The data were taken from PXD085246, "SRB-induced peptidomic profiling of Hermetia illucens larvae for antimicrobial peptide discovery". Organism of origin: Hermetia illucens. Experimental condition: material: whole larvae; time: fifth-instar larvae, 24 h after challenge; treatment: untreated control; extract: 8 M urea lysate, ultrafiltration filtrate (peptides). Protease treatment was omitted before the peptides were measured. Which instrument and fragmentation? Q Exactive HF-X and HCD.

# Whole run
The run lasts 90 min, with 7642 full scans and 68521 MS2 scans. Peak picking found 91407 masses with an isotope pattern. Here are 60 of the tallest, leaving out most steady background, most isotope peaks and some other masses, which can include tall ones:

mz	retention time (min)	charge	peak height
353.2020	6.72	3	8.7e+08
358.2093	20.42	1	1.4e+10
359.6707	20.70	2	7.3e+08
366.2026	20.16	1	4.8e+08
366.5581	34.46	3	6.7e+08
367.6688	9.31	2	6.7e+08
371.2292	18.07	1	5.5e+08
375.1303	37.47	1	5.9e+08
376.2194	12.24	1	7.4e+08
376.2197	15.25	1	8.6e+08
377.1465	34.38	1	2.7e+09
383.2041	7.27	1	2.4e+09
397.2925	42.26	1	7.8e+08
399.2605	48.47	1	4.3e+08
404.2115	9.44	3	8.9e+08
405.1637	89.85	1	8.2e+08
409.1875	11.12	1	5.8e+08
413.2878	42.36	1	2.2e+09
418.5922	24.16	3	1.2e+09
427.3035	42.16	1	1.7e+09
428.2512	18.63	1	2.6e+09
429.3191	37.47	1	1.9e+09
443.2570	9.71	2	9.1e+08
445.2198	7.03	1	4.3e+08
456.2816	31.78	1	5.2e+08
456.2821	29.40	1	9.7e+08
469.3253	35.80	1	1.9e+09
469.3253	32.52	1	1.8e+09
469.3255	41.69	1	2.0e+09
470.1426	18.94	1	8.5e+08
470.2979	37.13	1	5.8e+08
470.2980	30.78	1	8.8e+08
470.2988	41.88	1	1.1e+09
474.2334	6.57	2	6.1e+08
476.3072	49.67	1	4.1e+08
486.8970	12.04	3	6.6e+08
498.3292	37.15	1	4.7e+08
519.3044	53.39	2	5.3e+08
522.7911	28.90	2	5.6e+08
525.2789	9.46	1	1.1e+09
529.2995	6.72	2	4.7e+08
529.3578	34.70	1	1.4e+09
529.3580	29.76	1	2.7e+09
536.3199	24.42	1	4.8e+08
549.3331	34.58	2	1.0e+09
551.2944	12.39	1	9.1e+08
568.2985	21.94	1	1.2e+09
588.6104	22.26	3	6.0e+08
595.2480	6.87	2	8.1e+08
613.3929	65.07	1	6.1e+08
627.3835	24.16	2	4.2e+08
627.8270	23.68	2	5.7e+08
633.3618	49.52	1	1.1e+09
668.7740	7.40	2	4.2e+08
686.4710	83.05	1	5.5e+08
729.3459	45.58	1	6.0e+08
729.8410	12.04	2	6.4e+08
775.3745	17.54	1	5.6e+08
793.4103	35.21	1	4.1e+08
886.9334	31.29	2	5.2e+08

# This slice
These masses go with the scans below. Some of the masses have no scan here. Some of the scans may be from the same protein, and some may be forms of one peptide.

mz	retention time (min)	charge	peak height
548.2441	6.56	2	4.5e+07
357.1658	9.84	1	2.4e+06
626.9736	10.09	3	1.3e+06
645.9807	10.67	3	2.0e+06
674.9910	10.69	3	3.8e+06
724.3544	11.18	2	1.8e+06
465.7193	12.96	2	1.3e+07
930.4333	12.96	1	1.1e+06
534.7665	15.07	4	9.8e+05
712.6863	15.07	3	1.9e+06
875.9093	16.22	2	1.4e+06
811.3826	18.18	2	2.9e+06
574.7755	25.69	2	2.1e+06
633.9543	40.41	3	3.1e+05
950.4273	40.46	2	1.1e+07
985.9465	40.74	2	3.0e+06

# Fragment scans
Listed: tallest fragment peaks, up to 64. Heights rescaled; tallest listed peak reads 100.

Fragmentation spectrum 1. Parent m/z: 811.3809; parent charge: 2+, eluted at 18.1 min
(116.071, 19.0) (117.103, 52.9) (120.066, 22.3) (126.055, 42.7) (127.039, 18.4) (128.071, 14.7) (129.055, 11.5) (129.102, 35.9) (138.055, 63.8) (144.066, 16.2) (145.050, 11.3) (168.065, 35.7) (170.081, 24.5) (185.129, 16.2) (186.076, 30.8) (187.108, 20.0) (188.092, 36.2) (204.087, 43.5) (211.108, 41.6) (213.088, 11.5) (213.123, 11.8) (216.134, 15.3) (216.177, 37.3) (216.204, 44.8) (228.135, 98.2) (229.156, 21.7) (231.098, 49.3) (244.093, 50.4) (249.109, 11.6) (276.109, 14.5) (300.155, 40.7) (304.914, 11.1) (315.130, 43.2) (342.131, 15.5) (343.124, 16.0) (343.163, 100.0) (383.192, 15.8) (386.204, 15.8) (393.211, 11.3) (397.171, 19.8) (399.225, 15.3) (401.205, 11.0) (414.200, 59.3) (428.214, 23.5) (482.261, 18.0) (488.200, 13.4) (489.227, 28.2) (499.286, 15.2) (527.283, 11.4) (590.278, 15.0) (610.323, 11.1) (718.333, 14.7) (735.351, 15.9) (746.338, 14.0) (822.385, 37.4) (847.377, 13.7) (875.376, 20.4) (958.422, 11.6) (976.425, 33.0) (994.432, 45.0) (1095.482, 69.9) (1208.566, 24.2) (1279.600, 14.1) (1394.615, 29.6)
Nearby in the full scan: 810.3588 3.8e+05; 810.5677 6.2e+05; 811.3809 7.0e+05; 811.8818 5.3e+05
Candidate peptides: {"VQDALTGDSKTQEET": "99%"}
Source protein: Larval cuticle protein A2B (HERILL_LOCUS6310, A0A7R8YT67)
Annotation: y1 at 120.066 | int. AL at 185.129 | b2-17 at 211.108 | int. SK at 216.134 | b2 at 228.135 | y2-18 at 231.098 | int. QD at 244.093 | y2 at 249.109 | int. DAL at 300.155 | int. QDA at 315.130 | b3 at 343.163 | a4 at 386.204 | b4-17 at 397.171 | int. DALT at 401.205 | b4 at 414.200 | int. QDAL at 428.214 | y4-18 at 488.200 | a5 at 499.286 | b5 at 527.283 | b6-18 at 610.323 | y6-17 at 718.333 | y6 at 735.351 | y7 at 822.385 | y9-18 at 976.425 | y9 at 994.432 | y10 at 1095.482 | y11 at 1208.566 | y12 at 1279.600 | y13 at 1394.615

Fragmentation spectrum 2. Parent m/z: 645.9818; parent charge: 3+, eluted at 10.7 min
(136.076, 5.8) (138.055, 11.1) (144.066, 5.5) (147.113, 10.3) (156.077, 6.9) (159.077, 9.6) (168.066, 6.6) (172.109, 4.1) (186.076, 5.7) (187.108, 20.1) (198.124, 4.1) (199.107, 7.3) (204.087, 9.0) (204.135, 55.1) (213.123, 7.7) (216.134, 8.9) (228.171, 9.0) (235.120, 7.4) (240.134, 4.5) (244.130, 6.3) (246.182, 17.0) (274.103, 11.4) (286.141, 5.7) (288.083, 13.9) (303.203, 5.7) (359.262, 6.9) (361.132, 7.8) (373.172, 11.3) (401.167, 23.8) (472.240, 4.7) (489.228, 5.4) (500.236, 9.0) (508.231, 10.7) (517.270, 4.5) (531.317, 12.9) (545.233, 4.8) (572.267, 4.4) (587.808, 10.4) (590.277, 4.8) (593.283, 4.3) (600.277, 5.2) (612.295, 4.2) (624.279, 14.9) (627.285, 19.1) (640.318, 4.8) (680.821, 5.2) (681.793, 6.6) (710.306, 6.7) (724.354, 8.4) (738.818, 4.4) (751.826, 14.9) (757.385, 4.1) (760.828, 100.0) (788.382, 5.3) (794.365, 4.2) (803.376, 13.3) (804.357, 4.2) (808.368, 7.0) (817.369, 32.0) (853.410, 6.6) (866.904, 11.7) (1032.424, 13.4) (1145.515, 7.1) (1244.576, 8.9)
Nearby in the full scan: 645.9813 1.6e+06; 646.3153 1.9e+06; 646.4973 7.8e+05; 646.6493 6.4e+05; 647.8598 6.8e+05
Candidate peptides: {"TGDSKTQEETRDGDIVKG": "99%"}
Source protein: Larval cuticle protein A2B (HERILL_LOCUS6310, A0A7R8YT67)
Annotation: b2 at 159.077 | y2-17 at 187.108 | int. SK-18 at 198.124 | y2 at 204.135 | int. SK at 216.134 | int. VK at 228.171 | b3 at 274.103 | int. GDI at 286.141 | int. DGD at 288.083 | y3 at 303.203 | b4 at 361.132 | int. DGDI at 401.167 | b5 at 489.228 | y5 at 531.317 | b6-18 at 572.267 | b6 at 590.277 | y17^3 at 612.295 | y13^2 at 724.354 | b14-18^2 at 751.826 | b14^2 at 760.828 | b15-18^2 at 808.368 | b15^2 at 817.369 | b16^2 at 866.904

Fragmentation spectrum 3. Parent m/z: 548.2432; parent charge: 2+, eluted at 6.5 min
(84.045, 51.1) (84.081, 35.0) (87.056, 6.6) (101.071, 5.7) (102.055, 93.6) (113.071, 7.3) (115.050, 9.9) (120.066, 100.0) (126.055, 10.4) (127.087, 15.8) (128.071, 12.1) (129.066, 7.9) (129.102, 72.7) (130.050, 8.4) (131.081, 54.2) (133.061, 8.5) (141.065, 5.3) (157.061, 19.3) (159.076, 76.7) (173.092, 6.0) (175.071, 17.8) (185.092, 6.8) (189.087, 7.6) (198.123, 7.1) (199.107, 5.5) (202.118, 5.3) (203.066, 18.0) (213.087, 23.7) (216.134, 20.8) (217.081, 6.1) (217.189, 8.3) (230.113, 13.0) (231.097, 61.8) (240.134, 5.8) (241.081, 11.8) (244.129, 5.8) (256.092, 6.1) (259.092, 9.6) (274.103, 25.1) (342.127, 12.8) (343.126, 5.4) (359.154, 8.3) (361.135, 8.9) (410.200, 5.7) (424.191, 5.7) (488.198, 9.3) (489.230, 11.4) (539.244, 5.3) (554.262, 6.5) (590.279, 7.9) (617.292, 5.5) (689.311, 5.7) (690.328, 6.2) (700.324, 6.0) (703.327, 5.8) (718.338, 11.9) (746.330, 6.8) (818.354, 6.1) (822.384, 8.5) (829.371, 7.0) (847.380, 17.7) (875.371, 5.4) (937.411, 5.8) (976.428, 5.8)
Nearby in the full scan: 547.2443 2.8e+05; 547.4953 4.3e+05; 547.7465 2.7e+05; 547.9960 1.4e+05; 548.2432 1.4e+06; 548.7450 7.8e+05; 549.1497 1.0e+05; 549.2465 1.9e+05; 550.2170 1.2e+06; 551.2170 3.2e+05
Compared with scan 2, this peptide measures about 840.45 Da lighter. The peaks in common include that scan's b2, b3, b4, b5 and b6.
Candidate peptides: {"TGDSKTQEET": "99%"}
Source protein: Larval cuticle protein A2B (HERILL_LOCUS6310, A0A7R8YT67)
Annotation: E-18 immonium at 84.045 | K-17 immonium at 84.081 | Q immonium at 101.071 | y1-18 at 102.055 | y1 at 120.066 | a2 at 131.081 | b2-18 at 141.065 | b2 at 159.076 | int. DS-28 at 175.071 | int. SK-18 at 198.123 | int. TQ-28 at 202.118 | int. DS at 203.066 | int. SK at 216.134 | int. TQ at 230.113 | y2-18 at 231.097 | int. EE-18 at 241.081 | b3-18 at 256.092 | int. EE at 259.092 | b3 at 274.103 | b4-18 at 343.126 | int. TQE at 359.154 | b4 at 361.135 | b8^2 at 424.191 | y4-18 at 488.198 | b5 at 489.230 | p-18^2 at 539.244 | b6 at 590.279 | b7-18 at 700.324 | b7 at 718.338 | y7 at 822.384 | b8-18 at 829.371 | b8 at 847.380 | y8 at 937.411 | b9 at 976.428

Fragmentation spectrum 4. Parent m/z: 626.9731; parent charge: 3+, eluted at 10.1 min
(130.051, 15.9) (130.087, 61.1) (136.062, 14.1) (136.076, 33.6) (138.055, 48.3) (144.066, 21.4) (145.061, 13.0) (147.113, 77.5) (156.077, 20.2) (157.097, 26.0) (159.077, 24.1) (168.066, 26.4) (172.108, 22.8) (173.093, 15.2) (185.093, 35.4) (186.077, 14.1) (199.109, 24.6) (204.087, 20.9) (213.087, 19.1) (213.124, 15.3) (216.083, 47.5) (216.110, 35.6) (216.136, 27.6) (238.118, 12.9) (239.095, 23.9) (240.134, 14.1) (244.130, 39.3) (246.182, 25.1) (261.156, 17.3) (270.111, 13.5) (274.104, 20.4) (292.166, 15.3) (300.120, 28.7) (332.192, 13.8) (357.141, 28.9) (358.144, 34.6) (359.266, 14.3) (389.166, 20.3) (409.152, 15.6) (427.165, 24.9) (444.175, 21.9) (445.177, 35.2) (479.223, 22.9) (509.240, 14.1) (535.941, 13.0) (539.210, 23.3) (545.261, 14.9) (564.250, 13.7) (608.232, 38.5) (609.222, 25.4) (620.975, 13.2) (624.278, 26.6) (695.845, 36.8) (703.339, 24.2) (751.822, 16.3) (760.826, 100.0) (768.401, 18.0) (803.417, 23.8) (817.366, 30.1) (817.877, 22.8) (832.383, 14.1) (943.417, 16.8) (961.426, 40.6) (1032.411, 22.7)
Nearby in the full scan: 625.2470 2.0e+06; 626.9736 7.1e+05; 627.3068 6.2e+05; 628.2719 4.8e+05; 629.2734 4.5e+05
Relative to scan 2, this peptide measures about 57.03 Da lighter. Recurring here: that scan's b2, b3, b14^2 and b15^2. Shifted by that mass, divided by the ion's charge: that scan's y2 to 147.113 (y1 here), y3 to 246.182 (y2 here), y13^2 to 695.845 (y12^2 here).
Candidate peptides: {"TGDSKTQEETRDGDIVK": "90%"}
Source protein: Larval cuticle protein A2B (HERILL_LOCUS6310, A0A7R8YT67)
Annotation: y1-17 at 130.087 | y1 at 147.113 | b2 at 159.077 | y2 at 246.182 | b3 at 274.104 | y3 at 359.266 | y14^3 at 535.941 | p-18^3 at 620.975 | y12^2 at 695.845 | b14-18^2 at 751.822 | b14^2 at 760.826 | y14^2 at 803.417 | b15^2 at 817.366

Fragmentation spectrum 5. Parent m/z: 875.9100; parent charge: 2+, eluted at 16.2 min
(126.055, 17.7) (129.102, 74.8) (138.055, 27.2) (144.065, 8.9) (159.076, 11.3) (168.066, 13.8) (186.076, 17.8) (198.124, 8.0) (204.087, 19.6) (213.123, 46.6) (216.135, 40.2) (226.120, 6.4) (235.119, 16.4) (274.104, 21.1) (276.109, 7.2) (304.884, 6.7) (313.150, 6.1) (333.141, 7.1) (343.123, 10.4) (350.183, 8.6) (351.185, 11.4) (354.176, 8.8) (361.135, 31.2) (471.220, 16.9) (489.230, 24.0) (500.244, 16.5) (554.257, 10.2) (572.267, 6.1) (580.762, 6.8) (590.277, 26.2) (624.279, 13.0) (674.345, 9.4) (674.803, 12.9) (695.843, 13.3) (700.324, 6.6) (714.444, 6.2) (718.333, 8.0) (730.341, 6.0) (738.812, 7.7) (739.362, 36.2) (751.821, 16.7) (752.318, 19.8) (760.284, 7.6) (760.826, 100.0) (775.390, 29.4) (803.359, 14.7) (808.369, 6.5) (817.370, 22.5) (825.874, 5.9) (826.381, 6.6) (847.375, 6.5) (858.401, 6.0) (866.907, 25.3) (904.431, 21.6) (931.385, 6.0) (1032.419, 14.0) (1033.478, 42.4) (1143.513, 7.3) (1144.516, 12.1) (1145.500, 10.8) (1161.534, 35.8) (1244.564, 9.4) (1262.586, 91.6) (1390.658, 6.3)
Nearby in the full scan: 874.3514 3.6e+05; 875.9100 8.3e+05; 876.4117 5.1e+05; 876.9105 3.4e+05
Relative to scan 4, this peptide measures about 128.09 Da lighter. Shared peaks include scan 4's b2, b3, b14^2 and b15^2. Moved by the same mass, divided by the ion's charge: scan 4's y14^2 to 739.362 (y13^2 here).
Candidate peptides: {"TGDSKTQEETRDGDIV": "99%"}
Source protein: Larval cuticle protein A2B (HERILL_LOCUS6310, A0A7R8YT67)
Annotation: b2 at 159.076 | int. SK-18 at 198.124 | int. SK at 216.135 | b3 at 274.104 | a4 at 333.141 | b4-18 at 343.123 | b4 at 361.135 | b5-18 at 471.220 | b5 at 489.230 | b6-18 at 572.267 | b6 at 590.277 | y6 at 674.345 | b12^2 at 674.803 | y12^2 at 695.843 | b7-18 at 700.324 | b7 at 718.333 | y13^2 at 739.362 | b14-18^2 at 751.821 | b14-17^2 at 752.318 | b14^2 at 760.826 | y7 at 775.390 | b15-18^2 at 808.369 | b15^2 at 817.370 | b8 at 847.375 | p-18^2 at 866.907 | y8 at 904.431 | y9 at 1033.478 | y10-18 at 1143.513 | y10-17 at 1144.516 | y10 at 1161.534 | y11-18 at 1244.564 | y11 at 1262.586

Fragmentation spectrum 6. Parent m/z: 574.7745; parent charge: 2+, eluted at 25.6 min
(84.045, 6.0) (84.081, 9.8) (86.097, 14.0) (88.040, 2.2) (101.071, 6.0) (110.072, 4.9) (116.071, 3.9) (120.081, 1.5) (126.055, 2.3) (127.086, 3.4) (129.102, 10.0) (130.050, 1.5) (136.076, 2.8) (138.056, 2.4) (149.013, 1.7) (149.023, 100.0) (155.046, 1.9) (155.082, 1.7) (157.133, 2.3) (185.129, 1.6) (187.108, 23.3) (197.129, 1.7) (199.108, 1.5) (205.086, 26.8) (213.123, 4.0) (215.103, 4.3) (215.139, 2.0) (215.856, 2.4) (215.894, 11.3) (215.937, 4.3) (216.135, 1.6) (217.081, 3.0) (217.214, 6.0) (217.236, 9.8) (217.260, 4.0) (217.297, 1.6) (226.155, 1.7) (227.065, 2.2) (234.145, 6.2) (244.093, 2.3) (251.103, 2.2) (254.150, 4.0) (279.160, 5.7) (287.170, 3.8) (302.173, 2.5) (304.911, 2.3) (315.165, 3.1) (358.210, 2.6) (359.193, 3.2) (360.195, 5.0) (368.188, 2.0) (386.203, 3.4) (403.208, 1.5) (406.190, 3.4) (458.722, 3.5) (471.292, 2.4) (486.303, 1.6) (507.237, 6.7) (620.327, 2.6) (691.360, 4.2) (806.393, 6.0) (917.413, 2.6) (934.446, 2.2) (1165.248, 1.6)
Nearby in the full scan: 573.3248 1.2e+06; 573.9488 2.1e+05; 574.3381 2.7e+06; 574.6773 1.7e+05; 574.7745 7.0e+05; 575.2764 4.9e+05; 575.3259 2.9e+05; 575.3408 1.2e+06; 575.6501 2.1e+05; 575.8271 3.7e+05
Candidate peptides: {"DVQDALTGDSK": "99%"}
Source protein: Larval cuticle protein A2B (HERILL_LOCUS6310, A0A7R8YT67)
Annotation: Q-17 immonium at 84.045 | K-17 immonium at 84.081 | L/I immonium at 86.097 | a1 at 88.040 | Q immonium at 101.071 | y1-18 at 129.102 | a2 at 187.108 | b2 at 215.103 | y2-18 at 216.135 | y2 at 234.145 | a3 at 315.165 | y4 at 406.190 | y9-18^2 at 458.722 | y5 at 507.237 | y6 at 620.327 | y7 at 691.360 | y8 at 806.393 | y9-17 at 917.413 | y9 at 934.446

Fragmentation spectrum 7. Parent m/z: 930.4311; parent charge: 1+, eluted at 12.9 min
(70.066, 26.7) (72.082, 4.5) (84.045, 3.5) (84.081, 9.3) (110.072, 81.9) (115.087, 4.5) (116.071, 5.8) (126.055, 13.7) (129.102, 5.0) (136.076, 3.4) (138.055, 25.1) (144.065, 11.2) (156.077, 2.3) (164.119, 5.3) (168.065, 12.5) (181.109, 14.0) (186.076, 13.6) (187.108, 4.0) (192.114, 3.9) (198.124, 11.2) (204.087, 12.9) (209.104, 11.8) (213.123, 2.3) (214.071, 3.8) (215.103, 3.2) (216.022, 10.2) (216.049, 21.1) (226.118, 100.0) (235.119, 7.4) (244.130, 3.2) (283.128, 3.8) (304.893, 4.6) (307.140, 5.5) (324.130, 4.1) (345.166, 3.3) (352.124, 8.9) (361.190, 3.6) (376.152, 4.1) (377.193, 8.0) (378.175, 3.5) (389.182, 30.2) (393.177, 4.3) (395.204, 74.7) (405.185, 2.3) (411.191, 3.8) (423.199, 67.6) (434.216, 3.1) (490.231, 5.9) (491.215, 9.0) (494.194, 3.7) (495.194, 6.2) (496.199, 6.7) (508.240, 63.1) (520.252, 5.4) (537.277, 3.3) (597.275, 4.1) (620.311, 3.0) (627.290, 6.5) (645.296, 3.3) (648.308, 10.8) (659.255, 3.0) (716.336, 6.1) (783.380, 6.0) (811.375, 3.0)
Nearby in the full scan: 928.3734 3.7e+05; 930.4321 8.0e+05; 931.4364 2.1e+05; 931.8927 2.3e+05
Candidate peptides: {"VDAHPQYT": "99%"}
Source protein: Larval cuticle protein A2B (HERILL_LOCUS6310, A0A7R8YT67)
Annotation: P immonium at 70.066 | V immonium at 72.082 | Q-17 immonium at 84.045 | H immonium at 110.072 | Y immonium at 136.076 | a2 at 187.108 | b2 at 215.103 | y2 at 283.128 | int. DAH at 324.130 | int. PQY at 389.182 | y3-18 at 393.177 | a4 at 395.204 | b4-18 at 405.185 | y3 at 411.191 | b4 at 423.199 | int. AHPQ at 434.216 | y4-18 at 490.231 | y4-17 at 491.215 | y4 at 508.240 | b5 at 520.252 | a6 at 620.311 | y5-18 at 627.290 | y5 at 645.296 | b6 at 648.308 | y6 at 716.336 | a7 at 783.380 | b7 at 811.375

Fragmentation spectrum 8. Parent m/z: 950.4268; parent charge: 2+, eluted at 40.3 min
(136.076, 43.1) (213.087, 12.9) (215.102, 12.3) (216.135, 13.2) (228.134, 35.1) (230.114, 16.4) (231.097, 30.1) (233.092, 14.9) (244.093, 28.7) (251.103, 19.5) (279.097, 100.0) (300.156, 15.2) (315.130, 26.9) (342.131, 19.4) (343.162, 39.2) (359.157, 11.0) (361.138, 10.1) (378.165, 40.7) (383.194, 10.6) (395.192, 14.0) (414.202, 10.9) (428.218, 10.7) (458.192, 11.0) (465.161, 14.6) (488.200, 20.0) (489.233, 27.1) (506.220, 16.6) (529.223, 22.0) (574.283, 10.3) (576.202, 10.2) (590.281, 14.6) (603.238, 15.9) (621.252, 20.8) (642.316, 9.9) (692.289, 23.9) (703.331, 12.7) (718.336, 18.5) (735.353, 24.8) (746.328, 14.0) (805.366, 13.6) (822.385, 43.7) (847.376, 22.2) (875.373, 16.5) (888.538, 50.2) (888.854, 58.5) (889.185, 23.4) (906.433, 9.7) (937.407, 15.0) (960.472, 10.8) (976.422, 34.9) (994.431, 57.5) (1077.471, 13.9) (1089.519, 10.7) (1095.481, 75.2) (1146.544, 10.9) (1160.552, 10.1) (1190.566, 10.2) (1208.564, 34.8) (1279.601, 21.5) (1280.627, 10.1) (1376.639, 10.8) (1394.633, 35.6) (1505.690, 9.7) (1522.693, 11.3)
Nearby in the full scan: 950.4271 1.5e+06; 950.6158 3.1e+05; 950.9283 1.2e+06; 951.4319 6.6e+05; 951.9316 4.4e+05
Compared with scan 1, the neutral mass is about 278.09 Da heavier. Shared peaks include scan 1's y6, y7, y9, y10, y11 and y12. Shifted by that mass: that scan's b2 to 506.220 (b4 here), b3 to 621.252 (b5 here), b4 to 692.289 (b6 here), b5 to 805.366 (b7 here).
Candidate peptides: {"YDVQDALTGDSKTQEET": "99%"}
Source protein: Larval cuticle protein A2B (HERILL_LOCUS6310, A0A7R8YT67)
Annotation: Y immonium at 136.076 | int. DV at 215.102 | int. SK at 216.135 | int. VQ at 228.134 | int. TQ at 230.114 | y2-18 at 231.097 | int. QD at 244.093 | a2 at 251.103 | b2 at 279.097 | int. DAL at 300.156 | int. QDA at 315.130 | int. DVQ at 343.162 | int. TQE at 359.157 | int. TGDS at 361.138 | b3 at 378.165 | y4-18 at 488.200 | b4 at 506.220 | b5-18 at 603.238 | b5 at 621.252 | b6 at 692.289 | y6 at 735.353 | b7 at 805.366 | y7 at 822.385 | y8 at 937.407 | y9-18 at 976.422 | y9 at 994.431 | y10-18 at 1077.471 | y10 at 1095.481 | y11-18 at 1190.566 | y11 at 1208.564 | y12 at 1279.601 | b13-18 at 1376.639 | b13 at 1394.633 | b14-17 at 1505.690 | b14 at 1522.693

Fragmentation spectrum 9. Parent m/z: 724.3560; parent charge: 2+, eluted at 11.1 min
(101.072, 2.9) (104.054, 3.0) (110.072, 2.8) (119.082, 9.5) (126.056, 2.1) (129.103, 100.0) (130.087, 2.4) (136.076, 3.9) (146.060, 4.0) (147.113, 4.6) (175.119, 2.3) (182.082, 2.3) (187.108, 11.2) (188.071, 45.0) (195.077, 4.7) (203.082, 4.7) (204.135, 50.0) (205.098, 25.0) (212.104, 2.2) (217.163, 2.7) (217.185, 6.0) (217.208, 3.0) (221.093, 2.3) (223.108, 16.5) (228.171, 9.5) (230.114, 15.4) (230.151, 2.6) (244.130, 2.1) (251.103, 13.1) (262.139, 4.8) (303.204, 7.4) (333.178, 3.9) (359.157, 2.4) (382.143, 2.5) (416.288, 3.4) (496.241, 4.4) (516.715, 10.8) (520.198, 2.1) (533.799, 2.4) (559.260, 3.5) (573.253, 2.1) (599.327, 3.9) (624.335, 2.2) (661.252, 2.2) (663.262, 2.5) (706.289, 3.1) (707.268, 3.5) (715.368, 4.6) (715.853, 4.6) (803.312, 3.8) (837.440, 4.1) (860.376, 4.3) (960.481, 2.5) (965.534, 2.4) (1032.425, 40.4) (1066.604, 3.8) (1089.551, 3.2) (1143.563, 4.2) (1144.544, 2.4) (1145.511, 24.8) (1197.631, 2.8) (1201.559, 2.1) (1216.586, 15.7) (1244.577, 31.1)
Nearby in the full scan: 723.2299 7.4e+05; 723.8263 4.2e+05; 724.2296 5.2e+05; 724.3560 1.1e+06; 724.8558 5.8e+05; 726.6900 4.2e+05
Compared with scan 2, this peptide measures about 488.23 Da lighter. Shared peaks include scan 2's y2 and y3. Shifted by that mass, divided by the ion's charge: that scan's b14^2 to 516.715 (b9^2 here), b15^2 to 573.253 (b10^2 here).
Candidate peptides: {"TQEETRDGDIVKG": "99%"}
Source protein: Larval cuticle protein A2B (HERILL_LOCUS6310, A0A7R8YT67)
Annotation: Q immonium at 101.072 | y2-17 at 187.108 | y2 at 204.135 | b2-18 at 212.104 | b2 at 230.114 | y3 at 303.204 | b3 at 359.157 | y4 at 416.288 | b9^2 at 516.715 | b10^2 at 573.253 | b7 at 860.376 | b9 at 1032.425 | y10 at 1089.551 | b10 at 1145.511 | a11 at 1216.586 | b11 at 1244.577

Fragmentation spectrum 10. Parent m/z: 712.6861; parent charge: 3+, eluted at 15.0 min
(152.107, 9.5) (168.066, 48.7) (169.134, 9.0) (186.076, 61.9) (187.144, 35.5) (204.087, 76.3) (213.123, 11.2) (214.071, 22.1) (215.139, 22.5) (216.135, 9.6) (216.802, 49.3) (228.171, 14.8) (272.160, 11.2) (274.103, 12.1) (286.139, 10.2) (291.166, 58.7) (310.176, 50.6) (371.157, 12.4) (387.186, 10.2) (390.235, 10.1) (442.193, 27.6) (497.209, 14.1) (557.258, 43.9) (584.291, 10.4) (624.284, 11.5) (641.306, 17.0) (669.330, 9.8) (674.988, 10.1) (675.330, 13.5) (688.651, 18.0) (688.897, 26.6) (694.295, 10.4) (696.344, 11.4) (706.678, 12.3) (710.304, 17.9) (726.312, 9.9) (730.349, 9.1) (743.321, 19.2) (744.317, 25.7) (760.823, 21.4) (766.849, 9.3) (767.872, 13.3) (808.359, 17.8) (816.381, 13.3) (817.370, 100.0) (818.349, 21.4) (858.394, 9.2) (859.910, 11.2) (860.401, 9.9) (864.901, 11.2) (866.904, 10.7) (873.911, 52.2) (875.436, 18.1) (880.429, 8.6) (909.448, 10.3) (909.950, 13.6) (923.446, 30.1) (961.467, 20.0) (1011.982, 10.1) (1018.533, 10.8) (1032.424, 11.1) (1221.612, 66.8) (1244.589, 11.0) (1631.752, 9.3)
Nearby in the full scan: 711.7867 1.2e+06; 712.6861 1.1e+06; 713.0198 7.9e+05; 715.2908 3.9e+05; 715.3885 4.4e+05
Candidate peptides: {"LTGDSKTQEETRDGDIVKGS": "90%"}
Source protein: Larval cuticle protein A2B (HERILL_LOCUS6310, A0A7R8YT67)
Annotation: a2 at 187.144 | b2 at 215.139 | b3 at 272.160 | int. TGD at 274.103 | int. GDI at 286.139 | y3 at 291.166 | b4 at 387.186 | y4 at 390.235 | y18^3 at 641.306 | y19^3 at 674.988 | p-18^3 at 706.678 | y14^2 at 767.872 | b15-18^2 at 808.359 | b15^2 at 817.370 | b16-18^2 at 864.901 | b16^2 at 873.911 | y16^2 at 875.436 | b17^2 at 923.446 | y18^2 at 961.467 | y19^2 at 1011.982

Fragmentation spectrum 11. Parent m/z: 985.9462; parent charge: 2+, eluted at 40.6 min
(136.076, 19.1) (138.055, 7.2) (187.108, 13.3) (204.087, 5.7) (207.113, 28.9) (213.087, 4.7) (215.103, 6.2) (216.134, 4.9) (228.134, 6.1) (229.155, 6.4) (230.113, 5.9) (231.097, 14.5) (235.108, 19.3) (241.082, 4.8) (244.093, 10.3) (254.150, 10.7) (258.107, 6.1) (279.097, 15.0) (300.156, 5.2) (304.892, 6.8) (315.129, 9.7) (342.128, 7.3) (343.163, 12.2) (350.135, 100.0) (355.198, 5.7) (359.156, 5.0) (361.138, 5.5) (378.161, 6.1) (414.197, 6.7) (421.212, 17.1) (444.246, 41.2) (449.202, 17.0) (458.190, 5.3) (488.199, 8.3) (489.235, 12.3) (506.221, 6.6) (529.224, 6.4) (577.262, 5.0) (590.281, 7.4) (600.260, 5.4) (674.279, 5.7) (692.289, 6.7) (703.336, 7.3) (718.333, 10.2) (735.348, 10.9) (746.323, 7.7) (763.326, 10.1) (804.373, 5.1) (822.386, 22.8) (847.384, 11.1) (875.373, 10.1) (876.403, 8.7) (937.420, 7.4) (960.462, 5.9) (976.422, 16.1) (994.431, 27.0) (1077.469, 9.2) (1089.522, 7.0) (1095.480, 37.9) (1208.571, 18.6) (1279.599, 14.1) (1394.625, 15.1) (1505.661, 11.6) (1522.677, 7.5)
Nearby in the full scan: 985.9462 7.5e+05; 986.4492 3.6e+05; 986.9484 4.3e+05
Against scan 8, this peptide measures about 71.04 Da heavier. Shared peaks include that scan's y6, y7, y9, y10, y11 and y12. Moved by the same mass: scan 8's b2 to 350.135 (b3 here), b3 to 449.202 (b4 here), b4 to 577.262 (b5 here), b5 to 692.289 (b6 here), b6 to 763.326 (b7 here).
Candidate peptides: {"AYDVQDALTGDSKTQEET": "99%"}
Source protein: Larval cuticle protein A2B (HERILL_LOCUS6310, A0A7R8YT67)
Annotation: Y immonium at 136.076 | int. DV-28 at 187.108 | a2 at 207.113 | int. DV at 215.103 | int. SK at 216.134 | int. VQ at 228.134 | int. TQ at 230.113 | y2-18 at 231.097 | b2 at 235.108 | int. QD at 244.093 | int. QE at 258.107 | int. YD at 279.097 | int. DAL at 300.156 | int. QDA at 315.129 | int. DVQ at 343.163 | b3 at 350.135 | int. TQE at 359.156 | int. TGDS at 361.138 | int. VQDA at 414.197 | b4 at 449.202 | int. DVQD at 458.190 | y4-18 at 488.199 | int. YDVQ at 506.221 | b5 at 577.262 | b6-18 at 674.279 | b6 at 692.289 | y6 at 735.348 | b7 at 763.326 | y7-18 at 804.373 | y7 at 822.386 | b8 at 876.403 | y9-18 at 976.422 | y9 at 994.431 | y10-18 at 1077.469 | y10 at 1095.480 | y11 at 1208.571 | y12 at 1279.599 | y13 at 1394.625 | y14-17 at 1505.661 | y14 at 1522.677

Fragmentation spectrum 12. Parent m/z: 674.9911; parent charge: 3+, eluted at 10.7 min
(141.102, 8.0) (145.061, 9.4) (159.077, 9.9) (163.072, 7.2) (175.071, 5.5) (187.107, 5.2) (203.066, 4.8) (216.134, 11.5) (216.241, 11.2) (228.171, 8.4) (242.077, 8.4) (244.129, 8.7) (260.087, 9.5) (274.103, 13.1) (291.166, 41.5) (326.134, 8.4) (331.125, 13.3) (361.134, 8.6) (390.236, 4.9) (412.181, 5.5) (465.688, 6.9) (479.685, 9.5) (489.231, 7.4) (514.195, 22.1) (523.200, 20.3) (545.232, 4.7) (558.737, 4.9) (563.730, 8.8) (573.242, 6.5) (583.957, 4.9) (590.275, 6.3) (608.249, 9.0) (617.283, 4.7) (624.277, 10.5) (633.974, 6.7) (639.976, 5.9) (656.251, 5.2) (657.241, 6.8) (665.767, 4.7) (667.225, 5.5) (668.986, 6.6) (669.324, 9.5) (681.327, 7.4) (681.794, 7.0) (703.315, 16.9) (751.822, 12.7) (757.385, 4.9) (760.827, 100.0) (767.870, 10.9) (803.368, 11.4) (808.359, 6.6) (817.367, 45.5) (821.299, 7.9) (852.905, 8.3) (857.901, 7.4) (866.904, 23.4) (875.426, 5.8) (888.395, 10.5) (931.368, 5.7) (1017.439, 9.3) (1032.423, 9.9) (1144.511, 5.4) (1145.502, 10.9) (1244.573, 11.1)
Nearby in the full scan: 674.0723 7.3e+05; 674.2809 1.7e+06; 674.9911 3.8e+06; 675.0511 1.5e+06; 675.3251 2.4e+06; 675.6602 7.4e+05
Relative to scan 2, this peptide measures about 87.03 Da heavier. Shared peaks include scan 2's b2, b3, b4, b5, b6, b14^2, b15^2 and b16^2. Moved by the same mass, divided by the ion's charge: that scan's y2 to 291.166 (y3 here), y3 to 390.236 (y4 here), y13^2 to 767.870 (y14^2 here).
Candidate peptides: {"TGDSKTQEETRDGDIVKGS": "99%"}
Source protein: Larval cuticle protein A2B (HERILL_LOCUS6310, A0A7R8YT67)
Annotation: y2-18 at 145.061 | b2 at 159.077 | y2 at 163.072 | int. DS-28 at 175.071 | y4-17^2 at 187.107 | int. DS at 203.066 | int. SK at 216.134 | int. VK at 228.171 | int. GDS-18 at 242.077 | int. GDS at 260.087 | b3 at 274.103 | y3 at 291.166 | b4 at 361.134 | y4 at 390.236 | b5 at 489.231 | b6-17 at 573.242 | y16^3 at 583.957 | b6 at 590.275 | b11^2 at 617.283 | p-18^3 at 668.986 | p-17^3 at 669.324 | b13^2 at 703.315 | b14-18^2 at 751.822 | b14^2 at 760.827 | y14^2 at 767.870 | b15-18^2 at 808.359 | b15^2 at 817.367 | b16-18^2 at 857.901 | b16^2 at 866.904 | y16^2 at 875.426

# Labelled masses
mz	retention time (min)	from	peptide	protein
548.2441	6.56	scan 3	TGDSKTQEET	Larval cuticle protein A2B (A0A7R8YT67)
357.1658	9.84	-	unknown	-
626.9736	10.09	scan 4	TGDSKTQEETRDGDIVK	Larval cuticle protein A2B (A0A7R8YT67)
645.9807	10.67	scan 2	TGDSKTQEETRDGDIVKG	Larval cuticle protein A2B (A0A7R8YT67)
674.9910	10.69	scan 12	TGDSKTQEETRDGDIVKGS	Larval cuticle protein A2B (A0A7R8YT67)
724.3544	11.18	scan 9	TQEETRDGDIVKG	Larval cuticle protein A2B (A0A7R8YT67)
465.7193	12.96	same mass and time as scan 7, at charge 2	VDAHPQYT	Larval cuticle protein A2B (A0A7R8YT67)
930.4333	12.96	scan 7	VDAHPQYT	Larval cuticle protein A2B (A0A7R8YT67)
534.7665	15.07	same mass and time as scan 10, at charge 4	LTGDSKTQEETRDGDIVKGS	Larval cuticle protein A2B (A0A7R8YT67)
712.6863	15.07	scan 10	LTGDSKTQEETRDGDIVKGS	Larval cuticle protein A2B (A0A7R8YT67)
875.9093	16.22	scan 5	TGDSKTQEETRDGDIV	Larval cuticle protein A2B (A0A7R8YT67)
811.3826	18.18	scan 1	VQDALTGDSKTQEET	Larval cuticle protein A2B (A0A7R8YT67)
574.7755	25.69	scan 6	DVQDALTGDSK	Larval cuticle protein A2B (A0A7R8YT67)
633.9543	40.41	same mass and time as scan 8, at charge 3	YDVQDALTGDSKTQEET	Larval cuticle protein A2B (A0A7R8YT67)
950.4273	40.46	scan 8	YDVQDALTGDSKTQEET	Larval cuticle protein A2B (A0A7R8YT67)
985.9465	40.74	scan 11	AYDVQDALTGDSKTQEET	Larval cuticle protein A2B (A0A7R8YT67)

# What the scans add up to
- Scans 1, 2, 3, 4, 5, 6, 7, 8, 9, 10, 11 and 12: 12 peptides of Larval cuticle protein A2B (HERILL_LOCUS6310, A0A7R8YT67). These scans cover residues 132-139 and 141-167 of its 225 residues.